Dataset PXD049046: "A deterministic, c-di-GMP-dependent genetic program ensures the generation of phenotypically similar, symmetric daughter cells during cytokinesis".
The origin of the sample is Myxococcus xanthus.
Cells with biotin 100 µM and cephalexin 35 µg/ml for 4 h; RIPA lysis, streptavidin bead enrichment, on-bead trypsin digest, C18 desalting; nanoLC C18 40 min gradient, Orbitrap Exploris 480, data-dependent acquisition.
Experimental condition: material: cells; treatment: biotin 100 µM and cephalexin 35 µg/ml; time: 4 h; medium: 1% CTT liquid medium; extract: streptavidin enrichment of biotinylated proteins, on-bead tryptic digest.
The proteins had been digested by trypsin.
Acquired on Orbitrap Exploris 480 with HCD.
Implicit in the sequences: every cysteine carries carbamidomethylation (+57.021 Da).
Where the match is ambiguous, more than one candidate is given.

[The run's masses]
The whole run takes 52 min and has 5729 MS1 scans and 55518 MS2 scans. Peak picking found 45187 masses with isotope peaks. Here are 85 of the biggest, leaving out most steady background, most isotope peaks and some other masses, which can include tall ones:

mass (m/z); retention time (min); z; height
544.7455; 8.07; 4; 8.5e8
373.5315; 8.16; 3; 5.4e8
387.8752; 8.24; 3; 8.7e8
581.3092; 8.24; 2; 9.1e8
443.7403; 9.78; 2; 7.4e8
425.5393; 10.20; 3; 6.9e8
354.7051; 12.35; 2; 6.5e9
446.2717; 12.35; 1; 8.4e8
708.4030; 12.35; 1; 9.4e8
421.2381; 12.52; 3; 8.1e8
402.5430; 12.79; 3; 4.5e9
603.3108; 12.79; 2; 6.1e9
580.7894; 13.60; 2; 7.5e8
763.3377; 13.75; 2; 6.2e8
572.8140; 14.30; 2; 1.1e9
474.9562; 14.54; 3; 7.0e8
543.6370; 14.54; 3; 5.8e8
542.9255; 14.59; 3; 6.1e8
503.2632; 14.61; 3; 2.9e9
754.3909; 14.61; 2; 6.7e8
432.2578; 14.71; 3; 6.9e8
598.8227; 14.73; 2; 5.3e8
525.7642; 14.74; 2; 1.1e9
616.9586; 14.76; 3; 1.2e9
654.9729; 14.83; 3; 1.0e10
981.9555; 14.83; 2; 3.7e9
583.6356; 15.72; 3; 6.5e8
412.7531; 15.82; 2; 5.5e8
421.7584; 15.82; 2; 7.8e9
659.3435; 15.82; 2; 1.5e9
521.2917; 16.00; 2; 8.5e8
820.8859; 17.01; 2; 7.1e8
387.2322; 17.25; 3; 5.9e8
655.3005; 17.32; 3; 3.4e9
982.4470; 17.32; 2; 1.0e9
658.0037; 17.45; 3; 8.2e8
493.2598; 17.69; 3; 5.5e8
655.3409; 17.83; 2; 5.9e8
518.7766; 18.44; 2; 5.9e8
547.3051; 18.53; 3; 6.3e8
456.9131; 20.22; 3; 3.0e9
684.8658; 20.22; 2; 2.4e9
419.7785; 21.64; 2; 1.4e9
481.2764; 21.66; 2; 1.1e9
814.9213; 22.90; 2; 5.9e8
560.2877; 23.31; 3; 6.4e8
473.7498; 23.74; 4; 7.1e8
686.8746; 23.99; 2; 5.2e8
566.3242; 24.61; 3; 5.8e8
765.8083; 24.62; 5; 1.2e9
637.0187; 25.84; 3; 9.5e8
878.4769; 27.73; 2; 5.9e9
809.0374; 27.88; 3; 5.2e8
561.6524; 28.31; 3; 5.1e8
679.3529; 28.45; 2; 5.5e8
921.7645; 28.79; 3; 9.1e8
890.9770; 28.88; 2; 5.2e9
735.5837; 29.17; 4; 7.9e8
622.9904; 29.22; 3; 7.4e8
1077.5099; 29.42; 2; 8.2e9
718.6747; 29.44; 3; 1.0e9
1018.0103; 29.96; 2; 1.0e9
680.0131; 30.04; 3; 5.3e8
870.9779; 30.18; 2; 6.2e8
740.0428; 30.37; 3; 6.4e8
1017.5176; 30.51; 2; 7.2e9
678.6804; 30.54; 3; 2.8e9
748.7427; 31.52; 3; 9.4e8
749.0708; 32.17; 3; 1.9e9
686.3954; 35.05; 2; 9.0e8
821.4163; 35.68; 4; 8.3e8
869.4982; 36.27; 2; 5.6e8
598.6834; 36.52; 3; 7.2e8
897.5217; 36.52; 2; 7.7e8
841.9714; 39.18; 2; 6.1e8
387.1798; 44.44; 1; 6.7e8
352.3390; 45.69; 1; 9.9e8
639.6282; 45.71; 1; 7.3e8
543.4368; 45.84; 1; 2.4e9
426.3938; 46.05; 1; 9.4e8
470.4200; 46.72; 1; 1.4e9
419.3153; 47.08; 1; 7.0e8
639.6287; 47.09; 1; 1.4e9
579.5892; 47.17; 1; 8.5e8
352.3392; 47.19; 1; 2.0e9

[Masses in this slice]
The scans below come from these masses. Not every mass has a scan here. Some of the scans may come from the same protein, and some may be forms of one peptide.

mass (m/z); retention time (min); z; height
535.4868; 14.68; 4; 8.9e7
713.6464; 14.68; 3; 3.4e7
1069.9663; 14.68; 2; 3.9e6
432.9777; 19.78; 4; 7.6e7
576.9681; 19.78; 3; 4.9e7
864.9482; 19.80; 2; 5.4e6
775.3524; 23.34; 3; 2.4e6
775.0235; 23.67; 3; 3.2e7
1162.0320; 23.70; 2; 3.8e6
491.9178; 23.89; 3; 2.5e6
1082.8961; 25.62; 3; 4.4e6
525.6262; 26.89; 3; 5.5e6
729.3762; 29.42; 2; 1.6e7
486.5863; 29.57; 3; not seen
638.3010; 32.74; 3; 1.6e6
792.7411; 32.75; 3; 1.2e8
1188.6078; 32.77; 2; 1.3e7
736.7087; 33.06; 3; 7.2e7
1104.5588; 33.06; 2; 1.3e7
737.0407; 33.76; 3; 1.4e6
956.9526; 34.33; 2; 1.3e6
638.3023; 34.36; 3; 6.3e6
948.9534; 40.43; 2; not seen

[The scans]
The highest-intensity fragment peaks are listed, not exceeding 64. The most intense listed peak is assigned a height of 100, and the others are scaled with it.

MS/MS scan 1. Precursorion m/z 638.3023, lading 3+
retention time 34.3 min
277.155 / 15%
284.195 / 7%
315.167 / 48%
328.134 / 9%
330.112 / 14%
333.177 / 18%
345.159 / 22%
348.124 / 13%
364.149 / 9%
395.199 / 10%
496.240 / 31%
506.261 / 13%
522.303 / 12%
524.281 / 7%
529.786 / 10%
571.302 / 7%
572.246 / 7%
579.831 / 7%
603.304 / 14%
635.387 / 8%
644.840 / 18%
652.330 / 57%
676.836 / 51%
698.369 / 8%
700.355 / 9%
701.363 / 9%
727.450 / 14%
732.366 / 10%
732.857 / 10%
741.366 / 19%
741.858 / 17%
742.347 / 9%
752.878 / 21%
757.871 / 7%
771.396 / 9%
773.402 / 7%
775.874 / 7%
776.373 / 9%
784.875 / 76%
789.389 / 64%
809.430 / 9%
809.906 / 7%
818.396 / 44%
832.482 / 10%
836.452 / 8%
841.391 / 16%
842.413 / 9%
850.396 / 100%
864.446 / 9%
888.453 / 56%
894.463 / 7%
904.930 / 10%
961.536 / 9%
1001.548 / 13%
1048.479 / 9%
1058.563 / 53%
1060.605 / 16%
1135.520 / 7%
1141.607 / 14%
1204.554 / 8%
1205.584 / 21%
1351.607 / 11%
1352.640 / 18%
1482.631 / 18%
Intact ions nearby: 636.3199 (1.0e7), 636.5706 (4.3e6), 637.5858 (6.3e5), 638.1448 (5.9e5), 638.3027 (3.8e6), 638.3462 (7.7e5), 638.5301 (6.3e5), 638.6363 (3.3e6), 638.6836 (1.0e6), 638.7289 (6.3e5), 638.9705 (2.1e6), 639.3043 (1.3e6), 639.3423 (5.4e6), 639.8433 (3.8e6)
Marked peaks:
- 333.177: y3
- 496.240: y4
- 652.330: y6
- 789.389: y7
- 395.199: y7^2+
- 888.453: y8
- 1001.548: y9
- 1058.563: y10
- 529.786: y10^2+
- 603.304: y11^2+
- 676.836: y12^2+
- 784.875: y14^2+
- 850.396: y15^2+
- 345.159: b3
- 315.167: y3-H2O
- 1141.607: y11-CH4SO
- 571.302: y11-CH4SO^2+
- 644.840: y12-CH4SO^2+
- 752.878: y14-CH4SO^2+
- 775.874: y14-H2O^2+
- 818.396: y15-CH4SO^2+
- 841.391: y15-H2O^2+
- 328.134: b3-NH3
- 330.112: int(MSE-H2O)
- 348.124: int(MSE)
- 364.149: int(SEF)
- 776.373: y14-H2O^2+ iso1
Call: NVMSEFM(ox)GLVHGVYDAK (99%)
Protein: Homogentisate 1,2-dioxygenase (hmgA, Q1D8L9)

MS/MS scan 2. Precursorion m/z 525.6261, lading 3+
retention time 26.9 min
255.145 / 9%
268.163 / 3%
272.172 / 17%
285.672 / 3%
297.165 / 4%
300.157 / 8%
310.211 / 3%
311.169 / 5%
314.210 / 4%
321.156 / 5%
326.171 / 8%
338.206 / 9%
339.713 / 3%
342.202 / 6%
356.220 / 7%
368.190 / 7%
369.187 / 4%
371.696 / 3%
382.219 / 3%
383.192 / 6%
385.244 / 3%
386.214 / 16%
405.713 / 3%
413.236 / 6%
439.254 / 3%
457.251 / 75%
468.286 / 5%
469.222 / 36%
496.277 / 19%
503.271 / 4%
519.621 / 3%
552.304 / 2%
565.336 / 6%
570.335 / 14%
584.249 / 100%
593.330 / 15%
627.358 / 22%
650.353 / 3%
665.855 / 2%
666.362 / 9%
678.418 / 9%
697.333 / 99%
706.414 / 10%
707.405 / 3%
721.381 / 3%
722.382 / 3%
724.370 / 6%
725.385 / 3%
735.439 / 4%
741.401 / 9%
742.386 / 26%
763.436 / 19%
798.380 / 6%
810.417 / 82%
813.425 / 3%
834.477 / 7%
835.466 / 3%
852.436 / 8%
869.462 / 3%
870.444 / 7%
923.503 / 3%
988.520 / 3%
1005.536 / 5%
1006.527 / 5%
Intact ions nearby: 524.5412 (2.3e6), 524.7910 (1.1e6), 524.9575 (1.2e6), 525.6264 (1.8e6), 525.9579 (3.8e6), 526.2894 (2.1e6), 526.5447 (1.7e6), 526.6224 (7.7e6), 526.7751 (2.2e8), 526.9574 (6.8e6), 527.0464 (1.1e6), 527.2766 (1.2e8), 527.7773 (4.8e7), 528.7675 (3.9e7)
Marked peaks:
- 272.172: y2
- 386.214: y3
- 457.251: y4
- 570.335: y5
- 285.672: y5^2+
- 627.358: y6
- 741.401: y7
- 869.462: y9
- 326.171: b3
- 439.254: b4
- 496.277: b5
- 593.330: b6
- 706.414: b7
- 763.436: b8
- 834.477: b9
- 1005.536: b11
- 255.145: y2-NH3
- 369.187: y3-NH3
- 724.370: y7-NH3
- 852.436: y9-NH3
- 722.382: y15-H2O^2+
- 988.520: b11-NH3
- 565.336: a6
- 678.418: a7
- 735.439: a8
- 519.621: precursor-H2O^3+
- 268.163: int(LGP)
- 383.192: int(PDLG)
Call: LPDLGPIGANGLANPR (98%)
Protein: Homogentisate 1,2-dioxygenase (hmgA, Q1D8L9)

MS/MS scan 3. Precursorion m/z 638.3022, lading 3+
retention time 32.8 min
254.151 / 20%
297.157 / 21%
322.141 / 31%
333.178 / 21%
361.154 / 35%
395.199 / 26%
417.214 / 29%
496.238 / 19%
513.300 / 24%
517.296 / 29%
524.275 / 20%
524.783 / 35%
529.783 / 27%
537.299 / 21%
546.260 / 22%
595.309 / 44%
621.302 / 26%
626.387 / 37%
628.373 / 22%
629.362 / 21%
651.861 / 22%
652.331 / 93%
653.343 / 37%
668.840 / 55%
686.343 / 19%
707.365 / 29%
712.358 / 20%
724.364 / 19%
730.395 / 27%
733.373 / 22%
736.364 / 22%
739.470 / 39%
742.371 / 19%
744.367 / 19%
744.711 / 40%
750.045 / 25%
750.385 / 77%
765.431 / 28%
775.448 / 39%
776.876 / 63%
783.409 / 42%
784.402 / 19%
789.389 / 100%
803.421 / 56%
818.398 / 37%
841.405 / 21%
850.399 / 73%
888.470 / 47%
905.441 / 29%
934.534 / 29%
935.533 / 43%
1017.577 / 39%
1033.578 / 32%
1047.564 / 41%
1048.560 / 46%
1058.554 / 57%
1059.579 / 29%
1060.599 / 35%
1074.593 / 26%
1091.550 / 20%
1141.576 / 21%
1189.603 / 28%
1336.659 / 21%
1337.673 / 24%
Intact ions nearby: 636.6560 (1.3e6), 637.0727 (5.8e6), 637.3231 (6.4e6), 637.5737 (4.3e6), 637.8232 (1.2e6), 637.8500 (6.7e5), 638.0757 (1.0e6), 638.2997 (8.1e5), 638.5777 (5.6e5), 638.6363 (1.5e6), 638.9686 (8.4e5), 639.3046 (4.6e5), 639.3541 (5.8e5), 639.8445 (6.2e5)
The same precursor as scan 1, but 2 min earlier. A modification may sit on another residue here, which would move the fragments between the two sites. Shared peaks include scan 1's y4, y6, y7, y7^2+, y8, y10, y10^2+ and y15^2+.
Marked peaks:
- 333.178: y3
- 496.238: y4
- 595.309: y5
- 652.331: y6
- 789.389: y7
- 395.199: y7^2+
- 888.470: y8
- 1058.554: y10
- 529.783: y10^2+
- 1189.603: y11
- 1336.659: y12
- 668.840: y12^2+
- 776.876: y14^2+
- 850.399: y15^2+
- 361.154: b3
- 724.364: y13-H2O^2+
- 818.398: y15-CH4SO^2+
- 297.157: b3-CH4SO
- 1337.673: y12 iso1
Call: NVM(ox)SEFMGLVHGVYDAK (99%)
Protein: Homogentisate 1,2-dioxygenase (hmgA, Q1D8L9)

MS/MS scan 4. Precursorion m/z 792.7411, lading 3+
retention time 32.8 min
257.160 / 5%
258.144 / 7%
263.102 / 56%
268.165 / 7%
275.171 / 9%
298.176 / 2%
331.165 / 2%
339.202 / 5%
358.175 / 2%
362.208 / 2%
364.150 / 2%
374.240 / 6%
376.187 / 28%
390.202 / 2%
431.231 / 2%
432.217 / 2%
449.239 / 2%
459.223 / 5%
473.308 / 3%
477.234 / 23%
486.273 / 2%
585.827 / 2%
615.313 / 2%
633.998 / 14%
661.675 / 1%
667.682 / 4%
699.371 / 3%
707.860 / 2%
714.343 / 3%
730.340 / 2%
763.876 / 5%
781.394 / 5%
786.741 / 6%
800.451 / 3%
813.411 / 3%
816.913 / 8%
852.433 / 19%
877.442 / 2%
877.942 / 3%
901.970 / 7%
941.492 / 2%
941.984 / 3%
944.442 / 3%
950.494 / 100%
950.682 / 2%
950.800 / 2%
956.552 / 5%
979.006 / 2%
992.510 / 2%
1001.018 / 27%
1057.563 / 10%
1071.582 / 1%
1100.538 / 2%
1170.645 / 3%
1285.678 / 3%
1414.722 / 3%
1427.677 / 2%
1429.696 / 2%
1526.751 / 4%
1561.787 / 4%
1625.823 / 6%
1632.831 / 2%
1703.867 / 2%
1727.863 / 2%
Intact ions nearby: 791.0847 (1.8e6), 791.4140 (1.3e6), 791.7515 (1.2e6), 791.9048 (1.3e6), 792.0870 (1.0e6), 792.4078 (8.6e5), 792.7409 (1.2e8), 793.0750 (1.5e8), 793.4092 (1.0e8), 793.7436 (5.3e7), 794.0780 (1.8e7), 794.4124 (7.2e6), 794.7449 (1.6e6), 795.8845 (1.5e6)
Marked peaks:
- 275.171: y2
- 374.240: y3
- 473.308: y4
- 800.451: y7
- 956.552: y8
- 1071.582: y9
- 1170.645: y10
- 585.827: y10^2+
- 1285.678: y11
- 1414.722: y12
- 707.860: y12^2+
- 1561.787: y13
- 781.394: y13^2+
- 1632.831: y14
- 816.913: y14^2+
- 1703.867: y15
- 852.433: y15^2+
- 901.970: y16^2+
- 950.494: y17^2+
- 1001.018: y18^2+
- 667.682: y18^3+
- 1057.563: y19^2+
- 263.102: b2
- 376.187: b3
- 477.234: b4
- 257.160: y2-H2O
- 258.144: y2-NH3
- 941.492: y17-H2O^2+
- 941.984: y17-NH3^2+
- 992.510: y18-NH3^2+
- 358.175: b3-H2O
- 459.223: b4-H2O
- 449.239: a4
- 786.741: precursor-H2O^3+
- 268.165: int(PVA)
- 298.176: int(TPV)
- 339.202: int(PVAA)
- 362.208: int(FLT)
- 486.273: int(PVAAF)
- 615.313: int(PVAAFE)
Call: DFLTPVAAFEDVDRPTEVVQK (99%)
Protein: Homogentisate 1,2-dioxygenase (hmgA, Q1D8L9)

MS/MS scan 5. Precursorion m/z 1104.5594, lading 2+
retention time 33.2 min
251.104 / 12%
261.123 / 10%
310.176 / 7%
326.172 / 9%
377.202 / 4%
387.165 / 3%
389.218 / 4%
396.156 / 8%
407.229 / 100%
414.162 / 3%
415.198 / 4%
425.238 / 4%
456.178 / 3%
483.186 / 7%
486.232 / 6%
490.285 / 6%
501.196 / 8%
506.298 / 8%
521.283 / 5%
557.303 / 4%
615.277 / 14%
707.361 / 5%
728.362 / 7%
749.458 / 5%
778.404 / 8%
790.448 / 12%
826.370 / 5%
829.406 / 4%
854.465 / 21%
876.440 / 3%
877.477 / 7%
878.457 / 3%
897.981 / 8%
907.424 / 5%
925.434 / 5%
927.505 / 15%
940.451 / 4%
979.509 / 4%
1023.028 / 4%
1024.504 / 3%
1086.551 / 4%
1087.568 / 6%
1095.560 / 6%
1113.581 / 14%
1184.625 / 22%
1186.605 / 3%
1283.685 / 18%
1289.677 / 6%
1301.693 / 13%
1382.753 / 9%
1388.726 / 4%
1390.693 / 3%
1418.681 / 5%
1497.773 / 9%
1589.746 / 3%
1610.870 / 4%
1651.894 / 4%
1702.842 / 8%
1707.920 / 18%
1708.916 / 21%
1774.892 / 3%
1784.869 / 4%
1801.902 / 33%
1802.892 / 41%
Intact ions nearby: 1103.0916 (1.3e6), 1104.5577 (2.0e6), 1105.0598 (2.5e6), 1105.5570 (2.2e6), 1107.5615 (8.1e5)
Marked peaks:
- 310.176: y2
- 407.229: y3
- 506.298: y4
- 790.448: y7
- 927.505: y8
- 1113.581: y9
- 557.303: y9^2+
- 1184.625: y10
- 1283.685: y11
- 1382.753: y12
- 1497.773: y13
- 1610.870: y14
- 1707.920: y15
- 854.465: y15^2+
- 897.981: y16^2+
- 979.509: y17^2+
- 1023.028: y18^2+
- 251.104: b2
- 414.162: b3
- 501.196: b4
- 826.370: b7
- 925.434: b8
- 1024.504: b9
- 1418.681: b12
- 1589.746: b14
- 1702.842: b15
- 1801.902: b16
- 389.218: y3-H2O
- 396.156: b3-H2O
- 483.186: b4-H2O
- 907.424: b8-H2O
- 1784.869: b16-NH3
- 1095.560: precursor-H2O^2+
- 261.123: int(PY)
- 326.172: int(PLD)
- 425.238: int(PLDV)
- 1708.916: y15 iso1
- 1802.892: b16 iso1
Call: YSYSPLDVVAWHGNLVPYK (99%)
Protein: Homogentisate 1,2-dioxygenase (hmgA, Q1D8L9)

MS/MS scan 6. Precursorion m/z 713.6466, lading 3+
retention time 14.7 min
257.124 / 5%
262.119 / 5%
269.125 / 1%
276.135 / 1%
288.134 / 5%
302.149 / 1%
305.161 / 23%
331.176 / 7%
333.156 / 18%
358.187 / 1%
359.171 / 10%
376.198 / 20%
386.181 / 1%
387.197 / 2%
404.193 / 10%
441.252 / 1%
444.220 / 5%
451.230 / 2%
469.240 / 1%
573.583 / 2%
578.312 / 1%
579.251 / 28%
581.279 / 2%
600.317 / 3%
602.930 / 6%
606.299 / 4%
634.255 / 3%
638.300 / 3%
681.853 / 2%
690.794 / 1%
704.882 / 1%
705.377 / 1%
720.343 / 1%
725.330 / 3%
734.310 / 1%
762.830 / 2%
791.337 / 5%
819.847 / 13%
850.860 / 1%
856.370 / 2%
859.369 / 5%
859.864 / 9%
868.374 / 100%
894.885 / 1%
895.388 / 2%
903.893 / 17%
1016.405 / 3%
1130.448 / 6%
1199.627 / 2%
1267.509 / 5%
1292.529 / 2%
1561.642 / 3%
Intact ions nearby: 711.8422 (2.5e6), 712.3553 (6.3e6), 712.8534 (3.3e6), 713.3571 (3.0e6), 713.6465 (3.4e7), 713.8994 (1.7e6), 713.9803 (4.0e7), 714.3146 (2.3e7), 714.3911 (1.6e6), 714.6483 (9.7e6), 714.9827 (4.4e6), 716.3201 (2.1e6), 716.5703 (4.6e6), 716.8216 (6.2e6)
Marked peaks:
- 387.197: y3
- 444.220: y4
- 581.279: y5
- 638.300: y6
- 725.330: y7
- 856.370: y8
- 1016.405: y9
- 1130.448: y10
- 1267.509: y11
- 634.255: y11^2+
- 690.794: y12^2+
- 734.310: y13^2+
- 762.830: y14^2+
- 791.337: y15^2+
- 819.847: y16^2+
- 868.374: y17^2+
- 903.893: y18^2+
- 333.156: b4
- 404.193: b5
- 859.369: y17-H2O^2+
- 859.864: y17-NH3^2+
- 894.885: y18-H2O^2+
- 386.181: b5-H2O
- 305.161: a4
- 376.198: a5
- 262.119: int(GGF)
- 269.125: int(PGGG)
- 276.135: int(GFA)
- 469.240: int(PGGGSL)
- 895.388: y18-H2O^2+ iso1
Call: AGGFAPGGGSLHNCMSGHGPDR (99%)
Protein: Homogentisate 1,2-dioxygenase (hmgA, Q1D8L9)

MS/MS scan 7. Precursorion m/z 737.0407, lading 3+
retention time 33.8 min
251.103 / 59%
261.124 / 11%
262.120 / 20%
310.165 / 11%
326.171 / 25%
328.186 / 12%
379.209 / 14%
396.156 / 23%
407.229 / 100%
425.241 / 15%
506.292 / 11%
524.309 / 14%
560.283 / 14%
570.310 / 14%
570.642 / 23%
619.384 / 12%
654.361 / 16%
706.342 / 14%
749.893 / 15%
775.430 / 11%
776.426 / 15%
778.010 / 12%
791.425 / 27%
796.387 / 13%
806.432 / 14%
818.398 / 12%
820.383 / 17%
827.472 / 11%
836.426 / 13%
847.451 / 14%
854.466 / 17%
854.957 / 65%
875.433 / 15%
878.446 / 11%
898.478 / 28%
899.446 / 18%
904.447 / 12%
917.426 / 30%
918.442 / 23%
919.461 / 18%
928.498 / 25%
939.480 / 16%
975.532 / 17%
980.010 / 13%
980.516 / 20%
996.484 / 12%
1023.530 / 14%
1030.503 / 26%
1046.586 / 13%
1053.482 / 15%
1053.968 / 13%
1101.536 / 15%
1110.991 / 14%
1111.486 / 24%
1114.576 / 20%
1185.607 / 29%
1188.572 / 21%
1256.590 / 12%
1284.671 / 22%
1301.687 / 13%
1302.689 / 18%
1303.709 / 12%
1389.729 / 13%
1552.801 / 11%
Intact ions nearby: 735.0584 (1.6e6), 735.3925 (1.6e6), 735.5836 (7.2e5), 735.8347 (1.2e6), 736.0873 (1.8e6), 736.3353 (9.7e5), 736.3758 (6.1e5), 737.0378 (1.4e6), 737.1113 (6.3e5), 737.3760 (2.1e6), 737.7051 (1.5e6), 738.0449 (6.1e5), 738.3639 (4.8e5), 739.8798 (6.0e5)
Compared with scan 5, this peptide measures about 1.00 Da heavier. The peaks in common include scan 5's b2, y3 and y4. Moved by the same mass, divided by the ion's charge: that scan's y8 to 928.498, y9 to 1114.576, y10 to 1185.607, y11 to 1284.671, y15^2+ to 854.957.
Marked peaks:
- 407.229: y3
- 506.292: y4
- 619.384: y5
- 791.425: y7
- 928.498: y8
- 1114.576: y9
- 1185.607: y10
- 1284.671: y11
- 749.893: y13^2+
- 806.432: y14^2+
- 854.957: y15^2+
- 898.478: y16^2+
- 980.010: y17^2+
- 1023.530: y18^2+
- 251.103: b2
- 396.156: b3-H2O
- 326.171: int(PLD)
- 328.186: int(LDV)
- 425.241: int(PLDV)
- 524.309: int(PLDVV)
- 980.516: y17^2+ iso1
Call: YSYSPLDVVAWHGN(deam)LVPYK (98%)
Protein: Homogentisate 1,2-dioxygenase (hmgA, Q1D8L9)

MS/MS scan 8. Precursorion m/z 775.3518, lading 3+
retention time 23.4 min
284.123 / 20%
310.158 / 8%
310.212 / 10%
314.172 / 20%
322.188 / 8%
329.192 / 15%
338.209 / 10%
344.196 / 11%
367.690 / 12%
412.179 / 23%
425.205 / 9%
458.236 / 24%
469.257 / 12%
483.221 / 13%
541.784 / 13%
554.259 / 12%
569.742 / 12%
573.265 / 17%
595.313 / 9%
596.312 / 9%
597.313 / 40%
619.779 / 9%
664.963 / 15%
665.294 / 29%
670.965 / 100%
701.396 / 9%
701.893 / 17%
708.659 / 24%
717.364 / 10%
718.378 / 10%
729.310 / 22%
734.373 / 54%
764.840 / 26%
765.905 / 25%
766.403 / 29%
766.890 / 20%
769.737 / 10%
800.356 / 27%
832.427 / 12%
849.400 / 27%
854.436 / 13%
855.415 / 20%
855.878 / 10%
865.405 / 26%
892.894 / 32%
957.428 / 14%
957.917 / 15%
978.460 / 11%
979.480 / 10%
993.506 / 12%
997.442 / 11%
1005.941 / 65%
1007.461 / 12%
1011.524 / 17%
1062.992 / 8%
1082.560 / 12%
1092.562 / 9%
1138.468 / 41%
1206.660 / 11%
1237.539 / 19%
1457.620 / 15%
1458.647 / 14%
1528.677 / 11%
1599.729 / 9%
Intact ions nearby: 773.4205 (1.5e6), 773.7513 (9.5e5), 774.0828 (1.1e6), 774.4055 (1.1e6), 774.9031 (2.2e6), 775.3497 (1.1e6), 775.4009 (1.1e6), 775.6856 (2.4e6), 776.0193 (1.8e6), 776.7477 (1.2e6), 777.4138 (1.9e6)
Marked peaks:
- 322.188: y2
- 469.257: y3
- 597.313: y5
- 734.373: y6
- 367.690: y6^2+
- 849.400: y7
- 425.205: y7^2+
- 978.460: y8
- 1138.468: y9
- 569.742: y9^2+
- 1237.539: y10
- 1457.620: y12
- 729.310: y12^2+
- 1528.677: y13
- 764.840: y13^2+
- 1599.729: y14
- 800.356: y14^2+
- 957.428: y17^2+
- 1005.941: y18^2+
- 670.965: y18^3+
- 708.659: y19^3+
- 314.172: b3
- 892.894: b17^2+
- 855.878: y15-NH3^2+
- 997.442: y18-NH3^2+
- 1458.647: b14-NH3
- 284.123: int(PEG)
- 483.221: int(PEGQA)
- 554.259: int(PEGQAA)
Call: AELPEGQAAGYVCEN(deam)HGAFFR (99%)
Protein: Homogentisate 1,2-dioxygenase (hmgA, Q1D8L9)

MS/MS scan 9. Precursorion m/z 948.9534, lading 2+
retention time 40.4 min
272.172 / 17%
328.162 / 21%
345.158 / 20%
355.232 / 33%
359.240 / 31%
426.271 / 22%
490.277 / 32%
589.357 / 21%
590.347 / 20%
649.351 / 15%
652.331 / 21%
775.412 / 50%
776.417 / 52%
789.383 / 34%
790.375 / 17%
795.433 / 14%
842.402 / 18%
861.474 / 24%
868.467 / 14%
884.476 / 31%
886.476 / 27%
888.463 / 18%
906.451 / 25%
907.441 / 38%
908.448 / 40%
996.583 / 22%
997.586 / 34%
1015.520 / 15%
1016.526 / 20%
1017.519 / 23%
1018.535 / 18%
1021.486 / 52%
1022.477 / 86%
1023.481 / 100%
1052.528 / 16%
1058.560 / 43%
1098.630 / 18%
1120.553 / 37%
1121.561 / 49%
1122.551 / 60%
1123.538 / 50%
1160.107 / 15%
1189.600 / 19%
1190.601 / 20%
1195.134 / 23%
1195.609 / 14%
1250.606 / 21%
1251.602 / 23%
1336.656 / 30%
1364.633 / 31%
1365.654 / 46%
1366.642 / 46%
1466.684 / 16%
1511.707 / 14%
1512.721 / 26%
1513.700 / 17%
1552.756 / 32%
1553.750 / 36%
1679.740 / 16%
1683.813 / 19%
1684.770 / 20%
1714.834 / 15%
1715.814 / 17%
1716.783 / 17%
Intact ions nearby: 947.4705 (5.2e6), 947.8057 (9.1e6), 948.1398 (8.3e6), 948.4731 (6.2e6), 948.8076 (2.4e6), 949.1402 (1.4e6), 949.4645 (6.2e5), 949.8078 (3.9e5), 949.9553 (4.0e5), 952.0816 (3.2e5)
Compared with scan 3, the neutral mass is about 15.99 Da lighter. Recurring here: that scan's y6, y7, y8, y10, y11 and y12. Shifted by that mass, divided by the ion's charge: scan 3's b3 to 345.158, y15^2+ to 842.402.
Marked peaks:
- 652.331: y6
- 789.383: y7
- 888.463: y8
- 1058.560: y10
- 1189.600: y11
- 1336.656: y12
- 1552.756: y14
- 1683.813: y15
- 842.402: y15^2+
- 345.158: b3
- 1679.740: b15
- 1190.601: y11 iso1
- 1553.750: y14 iso1
Call: NVMSEFMGLVHGVYDAK (90%)
Protein: Homogentisate 1,2-dioxygenase (hmgA, Q1D8L9)
Likely co-fragmented peptide: LIQAQSTAAMLTTFNEVDMGEVMALR, charge 3, m/z 947.47; its peaks: b3 355.232, y3 359.240, b4 426.271, y4 490.277, y7 775.412, b9 884.476, y8 906.451, b10 1015.520, y10 1120.553

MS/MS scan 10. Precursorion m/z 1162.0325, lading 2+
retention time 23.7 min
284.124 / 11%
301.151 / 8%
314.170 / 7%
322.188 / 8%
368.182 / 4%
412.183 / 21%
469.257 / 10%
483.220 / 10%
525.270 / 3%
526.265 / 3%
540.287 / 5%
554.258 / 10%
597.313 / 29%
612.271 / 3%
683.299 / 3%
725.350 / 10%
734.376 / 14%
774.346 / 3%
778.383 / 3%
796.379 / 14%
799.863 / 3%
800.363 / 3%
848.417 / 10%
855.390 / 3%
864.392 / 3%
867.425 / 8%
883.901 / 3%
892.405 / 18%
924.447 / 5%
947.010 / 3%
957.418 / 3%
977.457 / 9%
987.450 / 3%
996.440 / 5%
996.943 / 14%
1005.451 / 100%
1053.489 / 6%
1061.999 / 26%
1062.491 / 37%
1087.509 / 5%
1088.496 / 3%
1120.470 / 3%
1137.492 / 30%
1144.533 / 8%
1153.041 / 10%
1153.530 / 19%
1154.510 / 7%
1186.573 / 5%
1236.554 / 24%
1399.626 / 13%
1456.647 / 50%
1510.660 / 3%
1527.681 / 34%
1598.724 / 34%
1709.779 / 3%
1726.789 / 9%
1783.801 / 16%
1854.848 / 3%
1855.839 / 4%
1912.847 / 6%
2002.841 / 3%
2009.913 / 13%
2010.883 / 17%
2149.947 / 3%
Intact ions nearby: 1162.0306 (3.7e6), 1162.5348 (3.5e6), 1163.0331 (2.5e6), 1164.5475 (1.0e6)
Against scan 8, this peptide measures about 0.98 Da lighter. Shared peaks include scan 8's b3, y2, y3, y5 and y6. Moved by the same mass: scan 8's y7 to 848.417, y8 to 977.457, y9 to 1137.492, y10 to 1236.554, y12 to 1456.647.
Marked peaks:
- 322.188: y2
- 469.257: y3
- 540.287: y4
- 597.313: y5
- 734.376: y6
- 848.417: y7
- 977.457: y8
- 1137.492: y9
- 1236.554: y10
- 1399.626: y11
- 1456.647: y12
- 1527.681: y13
- 1598.724: y14
- 799.863: y14^2+
- 1726.789: y15
- 1912.847: y17
- 2009.913: y18
- 1005.451: y18^2+
- 1061.999: y19^2+
- 314.170: b3
- 725.350: b7
- 796.379: b8
- 867.425: b9
- 924.447: b10
- 1087.509: b11
- 1186.573: b12
- 1120.470: y9-NH3
- 1510.660: y13-NH3
- 855.390: y15-NH3^2+
- 883.901: y16-NH3^2+
- 996.440: y18-H2O^2+
- 996.943: y18-NH3^2+
- 1053.489: y19-NH3^2+
- 778.383: b8-H2O
- 1153.041: precursor-H2O^2+
- 1153.530: precursor-NH3^2+
- 284.124: int(PEG)
- 412.183: int(PEGQ)
- 483.220: int(PEGQA)
- 554.258: int(PEGQAA)
- 800.363: y14^2+ iso1
Call: AELPEGQAAGYVCENHGAFFR (99%)
Protein: Homogentisate 1,2-dioxygenase (hmgA, Q1D8L9)

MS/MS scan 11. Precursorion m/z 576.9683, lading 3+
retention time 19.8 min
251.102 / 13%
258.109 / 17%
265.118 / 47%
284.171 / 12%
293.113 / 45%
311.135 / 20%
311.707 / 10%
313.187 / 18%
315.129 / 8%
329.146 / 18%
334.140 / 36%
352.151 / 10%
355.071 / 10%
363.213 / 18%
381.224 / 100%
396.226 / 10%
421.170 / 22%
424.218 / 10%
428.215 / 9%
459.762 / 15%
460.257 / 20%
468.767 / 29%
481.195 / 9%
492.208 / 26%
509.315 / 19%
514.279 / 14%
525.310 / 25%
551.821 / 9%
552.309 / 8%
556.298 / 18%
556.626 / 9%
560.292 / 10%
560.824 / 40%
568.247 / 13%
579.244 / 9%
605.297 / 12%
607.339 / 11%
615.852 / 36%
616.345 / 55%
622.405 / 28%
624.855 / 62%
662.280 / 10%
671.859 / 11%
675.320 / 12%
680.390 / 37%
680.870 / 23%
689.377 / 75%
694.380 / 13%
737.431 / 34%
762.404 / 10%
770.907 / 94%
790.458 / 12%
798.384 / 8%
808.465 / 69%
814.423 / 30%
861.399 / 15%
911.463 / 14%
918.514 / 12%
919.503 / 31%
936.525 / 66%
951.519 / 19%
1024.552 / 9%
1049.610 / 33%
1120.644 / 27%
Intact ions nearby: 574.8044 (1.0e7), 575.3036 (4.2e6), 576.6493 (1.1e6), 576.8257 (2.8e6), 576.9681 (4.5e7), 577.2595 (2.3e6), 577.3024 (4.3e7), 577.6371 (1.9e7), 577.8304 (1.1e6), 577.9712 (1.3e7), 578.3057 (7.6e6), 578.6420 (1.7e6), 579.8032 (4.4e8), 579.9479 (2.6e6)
Marked peaks:
- 284.171: y2
- 381.224: y3
- 509.315: y4
- 622.405: y5
- 311.707: y5^2+
- 737.431: y6
- 808.465: y7
- 936.525: y8
- 468.767: y8^2+
- 1049.610: y9
- 525.310: y9^2+
- 1120.644: y10
- 560.824: y10^2+
- 624.855: y11^2+
- 689.377: y12^2+
- 770.907: y13^2+
- 814.423: y14^2+
- 352.151: b3
- 481.195: b4
- 363.213: y3-H2O
- 790.458: y7-H2O
- 396.226: y7-NH3^2+
- 918.514: y8-H2O
- 919.503: y8-NH3
- 459.762: y8-H2O^2+
- 460.257: y8-NH3^2+
- 551.821: y10-H2O^2+
- 552.309: y10-NH3^2+
- 615.852: y11-H2O^2+
- 616.345: y11-NH3^2+
- 680.870: y12-NH3^2+
- 762.404: y13-NH3^2+
- 334.140: b3-H2O
- 662.280: b6-H2O
- 251.102: int(SY)
- 258.109: int(EQ)
- 265.118: int(YE-CO)
- 293.113: int(YE)
- 311.135: int(EQA-H2O)
- 313.187: int(QAI)
- 315.129: int(QAD)
- 329.146: int(EQA)
- 421.170: int(YEQ)
- 428.215: int(IQAD)
- 492.208: int(YEQA)
Call: TSYEQAIQADLKPHK (99%)
Protein: Homogentisate 1,2-dioxygenase (hmgA, Q1D8L9)

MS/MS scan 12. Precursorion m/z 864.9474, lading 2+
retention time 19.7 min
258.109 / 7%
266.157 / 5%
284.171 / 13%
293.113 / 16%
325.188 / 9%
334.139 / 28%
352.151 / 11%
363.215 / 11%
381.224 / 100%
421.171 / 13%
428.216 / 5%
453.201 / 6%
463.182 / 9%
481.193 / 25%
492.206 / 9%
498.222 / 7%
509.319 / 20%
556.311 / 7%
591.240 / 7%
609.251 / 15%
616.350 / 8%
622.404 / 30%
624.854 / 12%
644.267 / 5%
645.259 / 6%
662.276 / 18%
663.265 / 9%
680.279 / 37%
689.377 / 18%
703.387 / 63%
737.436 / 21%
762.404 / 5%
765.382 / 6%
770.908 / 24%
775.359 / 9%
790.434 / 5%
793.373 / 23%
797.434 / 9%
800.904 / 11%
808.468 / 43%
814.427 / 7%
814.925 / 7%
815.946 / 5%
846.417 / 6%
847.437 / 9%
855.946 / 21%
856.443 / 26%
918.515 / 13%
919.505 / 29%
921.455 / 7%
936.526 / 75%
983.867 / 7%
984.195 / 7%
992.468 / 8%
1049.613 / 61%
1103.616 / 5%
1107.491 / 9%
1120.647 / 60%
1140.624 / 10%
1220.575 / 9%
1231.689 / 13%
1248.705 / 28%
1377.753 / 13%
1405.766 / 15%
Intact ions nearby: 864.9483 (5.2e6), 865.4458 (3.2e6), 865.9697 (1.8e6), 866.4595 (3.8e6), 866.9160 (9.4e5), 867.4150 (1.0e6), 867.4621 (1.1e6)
The same neutral mass as scan 11, in a different charge state and at about the same time. The peaks in common include scan 11's y7, y8, y9, y10, y11^2+, y12^2+, y13^2+ and y14^2+.
Marked peaks:
- 284.171: y2
- 381.224: y3
- 509.319: y4
- 622.404: y5
- 737.436: y6
- 808.468: y7
- 936.526: y8
- 1049.613: y9
- 1120.647: y10
- 1248.705: y11
- 624.854: y11^2+
- 1377.753: y12
- 689.377: y12^2+
- 770.908: y13^2+
- 814.427: y14^2+
- 352.151: b3
- 481.193: b4
- 609.251: b5
- 793.373: b7
- 992.468: b9
- 1107.491: b10
- 1220.575: b11
- 363.215: y3-H2O
- 918.515: y8-H2O
- 919.505: y8-NH3
- 1103.616: y10-NH3
- 1231.689: y11-NH3
- 616.350: y11-NH3^2+
- 762.404: y13-NH3^2+
- 334.139: b3-H2O
- 463.182: b4-H2O
- 591.240: b5-H2O
- 662.276: b6-H2O
- 663.265: b6-NH3
- 775.359: b7-H2O
- 453.201: a4
- 765.382: a7
- 855.946: precursor-H2O^2+
- 856.443: precursor-NH3^2+
- 258.109: int(EQ)
- 293.113: int(YE)
- 421.171: int(YEQ)
- 428.216: int(IQAD)
- 492.206: int(YEQA)
- 814.925: y14^2+ iso1
Call: TSYEQAIQADLKPHK (99%)
Protein: Homogentisate 1,2-dioxygenase (hmgA, Q1D8L9)

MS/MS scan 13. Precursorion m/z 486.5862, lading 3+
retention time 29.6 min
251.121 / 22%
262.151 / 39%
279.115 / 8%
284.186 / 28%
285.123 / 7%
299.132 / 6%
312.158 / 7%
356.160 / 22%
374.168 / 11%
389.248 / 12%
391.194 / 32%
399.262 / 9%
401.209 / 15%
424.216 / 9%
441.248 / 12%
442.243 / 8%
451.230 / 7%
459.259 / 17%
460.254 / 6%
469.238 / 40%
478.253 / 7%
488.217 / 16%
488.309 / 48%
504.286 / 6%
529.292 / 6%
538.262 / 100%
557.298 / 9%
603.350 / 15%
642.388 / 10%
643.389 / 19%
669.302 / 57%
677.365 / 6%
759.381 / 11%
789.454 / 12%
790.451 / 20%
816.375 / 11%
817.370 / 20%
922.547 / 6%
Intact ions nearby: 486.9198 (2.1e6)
Marked peaks:
- 262.151: y2
- 391.194: y3
- 538.262: y4
- 669.302: y5
- 816.375: y6
- 642.388: b6
- 789.454: b7
- 374.168: y3-NH3
Call: IKDTLAFMFESR (90%)
Protein: Homogentisate 1,2-dioxygenase (hmgA, Q1D8L9)

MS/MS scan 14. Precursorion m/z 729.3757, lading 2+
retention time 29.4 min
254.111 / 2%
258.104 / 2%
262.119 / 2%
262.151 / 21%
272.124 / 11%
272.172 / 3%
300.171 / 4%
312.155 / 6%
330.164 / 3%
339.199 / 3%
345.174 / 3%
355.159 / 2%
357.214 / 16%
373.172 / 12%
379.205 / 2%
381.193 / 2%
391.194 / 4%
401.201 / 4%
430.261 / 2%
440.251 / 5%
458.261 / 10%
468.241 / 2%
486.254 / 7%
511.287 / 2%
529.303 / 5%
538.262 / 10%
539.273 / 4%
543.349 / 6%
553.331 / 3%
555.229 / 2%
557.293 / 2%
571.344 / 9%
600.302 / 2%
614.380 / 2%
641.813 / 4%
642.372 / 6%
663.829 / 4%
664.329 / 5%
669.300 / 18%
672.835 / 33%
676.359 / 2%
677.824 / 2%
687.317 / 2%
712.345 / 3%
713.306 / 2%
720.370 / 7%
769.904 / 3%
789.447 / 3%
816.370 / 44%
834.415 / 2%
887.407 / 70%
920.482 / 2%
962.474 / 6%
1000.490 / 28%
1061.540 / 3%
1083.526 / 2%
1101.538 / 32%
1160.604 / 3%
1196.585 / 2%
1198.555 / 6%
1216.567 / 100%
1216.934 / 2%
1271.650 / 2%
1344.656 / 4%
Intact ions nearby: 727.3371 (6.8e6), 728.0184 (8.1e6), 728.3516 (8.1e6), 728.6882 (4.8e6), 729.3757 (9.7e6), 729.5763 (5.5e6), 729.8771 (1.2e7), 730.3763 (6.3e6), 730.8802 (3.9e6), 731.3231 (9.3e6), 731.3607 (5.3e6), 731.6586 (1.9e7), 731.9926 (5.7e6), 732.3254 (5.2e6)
The same neutral mass as scan 13, at another charge and at about the same time. Recurring here: that scan's b7, y2, y3, y4, y5 and y6.
Marked peaks:
- 262.151: y2
- 391.194: y3
- 538.262: y4
- 669.300: y5
- 816.370: y6
- 887.407: y7
- 1000.490: y8
- 1101.538: y9
- 1216.567: y10
- 1344.656: y11
- 672.835: y11^2+
- 357.214: b3
- 458.261: b4
- 571.344: b5
- 789.447: b7
- 920.482: b8
- 1083.526: y9-H2O
- 1198.555: y10-H2O
- 663.829: y11-H2O^2+
- 339.199: b3-H2O
- 440.251: b4-H2O
- 553.331: b5-H2O
- 543.349: a5
- 720.370: precursor-H2O^2+
- 312.155: int(DTL-H2O)
- 330.164: int(DTL)
- 345.174: int(KDT)
- 401.201: int(DTLA)
- 555.229: int(FMFE)
- 664.329: y11-H2O^2+ iso1
Call: IKDTLAFMFESR (99%)
Protein: Homogentisate 1,2-dioxygenase (hmgA, Q1D8L9)

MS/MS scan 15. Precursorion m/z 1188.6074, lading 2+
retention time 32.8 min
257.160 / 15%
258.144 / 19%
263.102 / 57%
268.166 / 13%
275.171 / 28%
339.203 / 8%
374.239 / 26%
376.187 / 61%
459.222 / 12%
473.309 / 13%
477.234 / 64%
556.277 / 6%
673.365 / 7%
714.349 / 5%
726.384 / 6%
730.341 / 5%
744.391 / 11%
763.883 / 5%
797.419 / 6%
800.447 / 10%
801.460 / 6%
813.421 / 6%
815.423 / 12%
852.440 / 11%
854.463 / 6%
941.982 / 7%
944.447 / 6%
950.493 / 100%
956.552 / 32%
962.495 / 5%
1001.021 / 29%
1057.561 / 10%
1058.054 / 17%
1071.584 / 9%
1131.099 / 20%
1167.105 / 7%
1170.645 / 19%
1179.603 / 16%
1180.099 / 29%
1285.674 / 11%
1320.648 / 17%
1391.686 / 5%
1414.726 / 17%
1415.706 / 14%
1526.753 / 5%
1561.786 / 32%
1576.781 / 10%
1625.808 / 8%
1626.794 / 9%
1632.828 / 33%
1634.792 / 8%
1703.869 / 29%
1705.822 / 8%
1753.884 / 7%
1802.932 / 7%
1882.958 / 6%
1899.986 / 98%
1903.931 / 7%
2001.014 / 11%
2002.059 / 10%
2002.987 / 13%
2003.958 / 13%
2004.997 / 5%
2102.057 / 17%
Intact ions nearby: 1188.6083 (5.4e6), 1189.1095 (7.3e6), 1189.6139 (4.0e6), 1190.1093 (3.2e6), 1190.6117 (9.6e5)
The same neutral mass as scan 4, at another charge and at about the same time. Recurring here: that scan's y12, y13, y14, y15, y15^2+, y17^2+, y18^2+ and y19^2+.
Marked peaks:
- 275.171: y2
- 374.239: y3
- 473.309: y4
- 800.447: y7
- 956.552: y8
- 1071.584: y9
- 1170.645: y10
- 1285.674: y11
- 1414.726: y12
- 1561.786: y13
- 1632.828: y14
- 1703.869: y15
- 852.440: y15^2+
- 1802.932: y16
- 1899.986: y17
- 950.493: y17^2+
- 2001.014: y18
- 1001.021: y18^2+
- 1057.561: y19^2+
- 1131.099: y20^2+
- 263.102: b2
- 376.187: b3
- 477.234: b4
- 673.365: b6
- 744.391: b7
- 815.423: b8
- 962.495: b9
- 1576.781: b14
- 1903.931: b17
- 2002.987: b18
- 2102.057: b19
- 257.160: y2-H2O
- 258.144: y2-NH3
- 1882.958: y17-NH3
- 941.982: y17-NH3^2+
- 459.222: b4-H2O
- 556.277: b5-H2O
- 726.384: b7-H2O
- 797.419: b8-H2O
- 1179.603: precursor-H2O^2+
- 1180.099: precursor-NH3^2+
- 268.166: int(PVA)
- 339.203: int(PVAA)
- 1058.054: y19^2+ iso1
Call: DFLTPVAAFEDVDRPTEVVQK (99%)
Protein: Homogentisate 1,2-dioxygenase (hmgA, Q1D8L9)

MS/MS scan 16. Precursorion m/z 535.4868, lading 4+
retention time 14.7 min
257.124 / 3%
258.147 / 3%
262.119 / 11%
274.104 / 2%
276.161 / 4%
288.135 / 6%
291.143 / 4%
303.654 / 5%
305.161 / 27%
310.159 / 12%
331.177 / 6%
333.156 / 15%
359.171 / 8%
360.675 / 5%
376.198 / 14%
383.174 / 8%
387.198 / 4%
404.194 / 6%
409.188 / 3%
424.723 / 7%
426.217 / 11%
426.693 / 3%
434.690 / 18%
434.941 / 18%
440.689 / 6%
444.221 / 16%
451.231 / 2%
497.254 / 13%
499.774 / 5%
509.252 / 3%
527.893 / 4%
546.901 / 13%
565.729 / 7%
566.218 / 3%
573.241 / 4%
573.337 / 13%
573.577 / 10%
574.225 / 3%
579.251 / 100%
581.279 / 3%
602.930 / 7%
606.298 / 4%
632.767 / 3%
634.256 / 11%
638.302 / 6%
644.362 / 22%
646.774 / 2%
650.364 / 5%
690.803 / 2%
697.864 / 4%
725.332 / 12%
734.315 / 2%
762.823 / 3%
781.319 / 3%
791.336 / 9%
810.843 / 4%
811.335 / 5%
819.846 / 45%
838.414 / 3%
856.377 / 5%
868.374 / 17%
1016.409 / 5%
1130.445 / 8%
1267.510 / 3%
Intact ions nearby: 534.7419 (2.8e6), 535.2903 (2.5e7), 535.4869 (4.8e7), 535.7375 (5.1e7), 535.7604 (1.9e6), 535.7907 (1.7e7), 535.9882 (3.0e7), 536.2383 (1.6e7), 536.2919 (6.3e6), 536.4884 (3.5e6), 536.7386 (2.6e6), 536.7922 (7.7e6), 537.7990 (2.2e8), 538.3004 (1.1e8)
The same neutral mass as scan 6, in a different charge state and at about the same time. Recurring here: scan 6's y11, y11^2+, y12^2+, y13^2+, y14^2+, y15^2+, y16^2+ and y17^2+.
Marked peaks:
- 387.198: y3
- 444.221: y4
- 581.279: y5
- 291.143: y5^2+
- 638.302: y6
- 725.332: y7
- 856.377: y8
- 1016.409: y9
- 1130.445: y10
- 565.729: y10^2+
- 1267.510: y11
- 634.256: y11^2+
- 690.803: y12^2+
- 734.315: y13^2+
- 762.823: y14^2+
- 791.336: y15^2+
- 527.893: y15^3+
- 819.846: y16^2+
- 546.901: y16^3+
- 868.374: y17^2+
- 579.251: y17^3+
- 602.930: y18^3+
- 333.156: b4
- 404.194: b5
- 810.843: y16-H2O^2+
- 811.335: y16-NH3^2+
- 305.161: a4
- 376.198: a5
- 258.147: int(GSL)
- 262.119: int(GGF)
Call: AGGFAPGGGSLHNCMSGHGPDR (99%)
Protein: Homogentisate 1,2-dioxygenase (hmgA, Q1D8L9)

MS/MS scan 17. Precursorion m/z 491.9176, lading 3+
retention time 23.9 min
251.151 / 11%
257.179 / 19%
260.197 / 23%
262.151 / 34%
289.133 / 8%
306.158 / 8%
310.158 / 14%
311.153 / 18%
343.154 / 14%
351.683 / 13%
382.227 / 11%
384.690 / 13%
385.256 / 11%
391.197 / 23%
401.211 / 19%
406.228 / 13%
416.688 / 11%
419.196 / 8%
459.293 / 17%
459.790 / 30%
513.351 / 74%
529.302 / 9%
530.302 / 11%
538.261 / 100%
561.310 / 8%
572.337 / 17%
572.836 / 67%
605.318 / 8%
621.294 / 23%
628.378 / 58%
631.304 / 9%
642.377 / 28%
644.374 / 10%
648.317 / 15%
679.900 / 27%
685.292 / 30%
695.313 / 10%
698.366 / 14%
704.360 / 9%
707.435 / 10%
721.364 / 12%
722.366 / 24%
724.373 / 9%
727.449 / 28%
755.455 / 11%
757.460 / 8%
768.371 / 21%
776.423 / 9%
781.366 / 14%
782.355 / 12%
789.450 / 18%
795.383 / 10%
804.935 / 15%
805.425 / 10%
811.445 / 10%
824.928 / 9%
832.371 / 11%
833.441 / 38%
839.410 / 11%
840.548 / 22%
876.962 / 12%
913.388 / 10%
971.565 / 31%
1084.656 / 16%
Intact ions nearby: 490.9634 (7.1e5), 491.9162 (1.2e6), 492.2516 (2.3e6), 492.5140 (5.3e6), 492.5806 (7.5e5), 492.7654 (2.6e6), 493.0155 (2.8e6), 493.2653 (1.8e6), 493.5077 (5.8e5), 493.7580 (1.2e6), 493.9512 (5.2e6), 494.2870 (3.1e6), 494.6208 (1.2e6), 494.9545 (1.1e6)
Against scan 14, this peptide measures about 15.99 Da heavier. The peaks in common include scan 14's b7, y2, y3 and y4. Shifted by that mass: scan 14's y5 to 685.292, y6 to 832.371.
Marked peaks:
- 262.151: y2
- 391.197: y3
- 538.261: y4
- 685.292: y5
- 343.154: y5^2+
- 832.371: y6
- 416.688: y6^2+
- 642.377: b6
- 789.450: b7
- 311.153: y5-CH4SO^2+
- 768.371: y6-CH4SO
- 384.690: y6-CH4SO^2+
- 839.410: y7-CH4SO
Call: IKDTLAFM(ox)FESR (90%)
Protein: Homogentisate 1,2-dioxygenase (hmgA, Q1D8L9)

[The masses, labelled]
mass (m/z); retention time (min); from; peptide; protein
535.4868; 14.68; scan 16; AGGFAPGGGSLHNCMSGHGPDR; hmgA
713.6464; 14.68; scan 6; AGGFAPGGGSLHNCMSGHGPDR; hmgA
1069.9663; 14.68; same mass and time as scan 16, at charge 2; AGGFAPGGGSLHNCMSGHGPDR; hmgA
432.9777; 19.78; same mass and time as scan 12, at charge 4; TSYEQAIQADLKPHK; hmgA
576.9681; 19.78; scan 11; TSYEQAIQADLKPHK; hmgA
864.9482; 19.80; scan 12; TSYEQAIQADLKPHK; hmgA
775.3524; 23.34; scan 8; AELPEGQAAGYVCEN(deam)HGAFFR; hmgA
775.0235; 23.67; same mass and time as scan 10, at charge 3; AELPEGQAAGYVCENHGAFFR; hmgA
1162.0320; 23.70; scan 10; AELPEGQAAGYVCENHGAFFR; hmgA
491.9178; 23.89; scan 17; IKDTLAFM(ox)FESR; hmgA
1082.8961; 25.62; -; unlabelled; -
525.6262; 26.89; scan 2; LPDLGPIGANGLANPR; hmgA
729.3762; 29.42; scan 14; IKDTLAFMFESR; hmgA
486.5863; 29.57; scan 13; IKDTLAFMFESR; hmgA
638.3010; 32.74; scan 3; NVM(ox)SEFMGLVHGVYDAK; hmgA
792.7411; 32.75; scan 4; DFLTPVAAFEDVDRPTEVVQK; hmgA
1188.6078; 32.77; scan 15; DFLTPVAAFEDVDRPTEVVQK; hmgA
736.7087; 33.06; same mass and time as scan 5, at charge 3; YSYSPLDVVAWHGNLVPYK; hmgA
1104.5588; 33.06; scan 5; YSYSPLDVVAWHGNLVPYK; hmgA
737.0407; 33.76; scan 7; YSYSPLDVVAWHGN(deam)LVPYK; hmgA
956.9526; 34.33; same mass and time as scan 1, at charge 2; NVMSEFM(ox)GLVHGVYDAK; hmgA
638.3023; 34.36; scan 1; NVMSEFM(ox)GLVHGVYDAK; hmgA
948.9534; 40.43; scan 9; NVMSEFMGLVHGVYDAK; hmgA

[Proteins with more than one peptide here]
- Scans 1, 2, 3, 4, 5, 6, 7, 8, 9, 10, 11, 12, 13, 14, 15, 16 and 17: 8 peptides of Homogentisate 1,2-dioxygenase (hmgA, Q1D8L9). These scans cover residues 194-251, 261-279 and 340-405 of its 437 residues.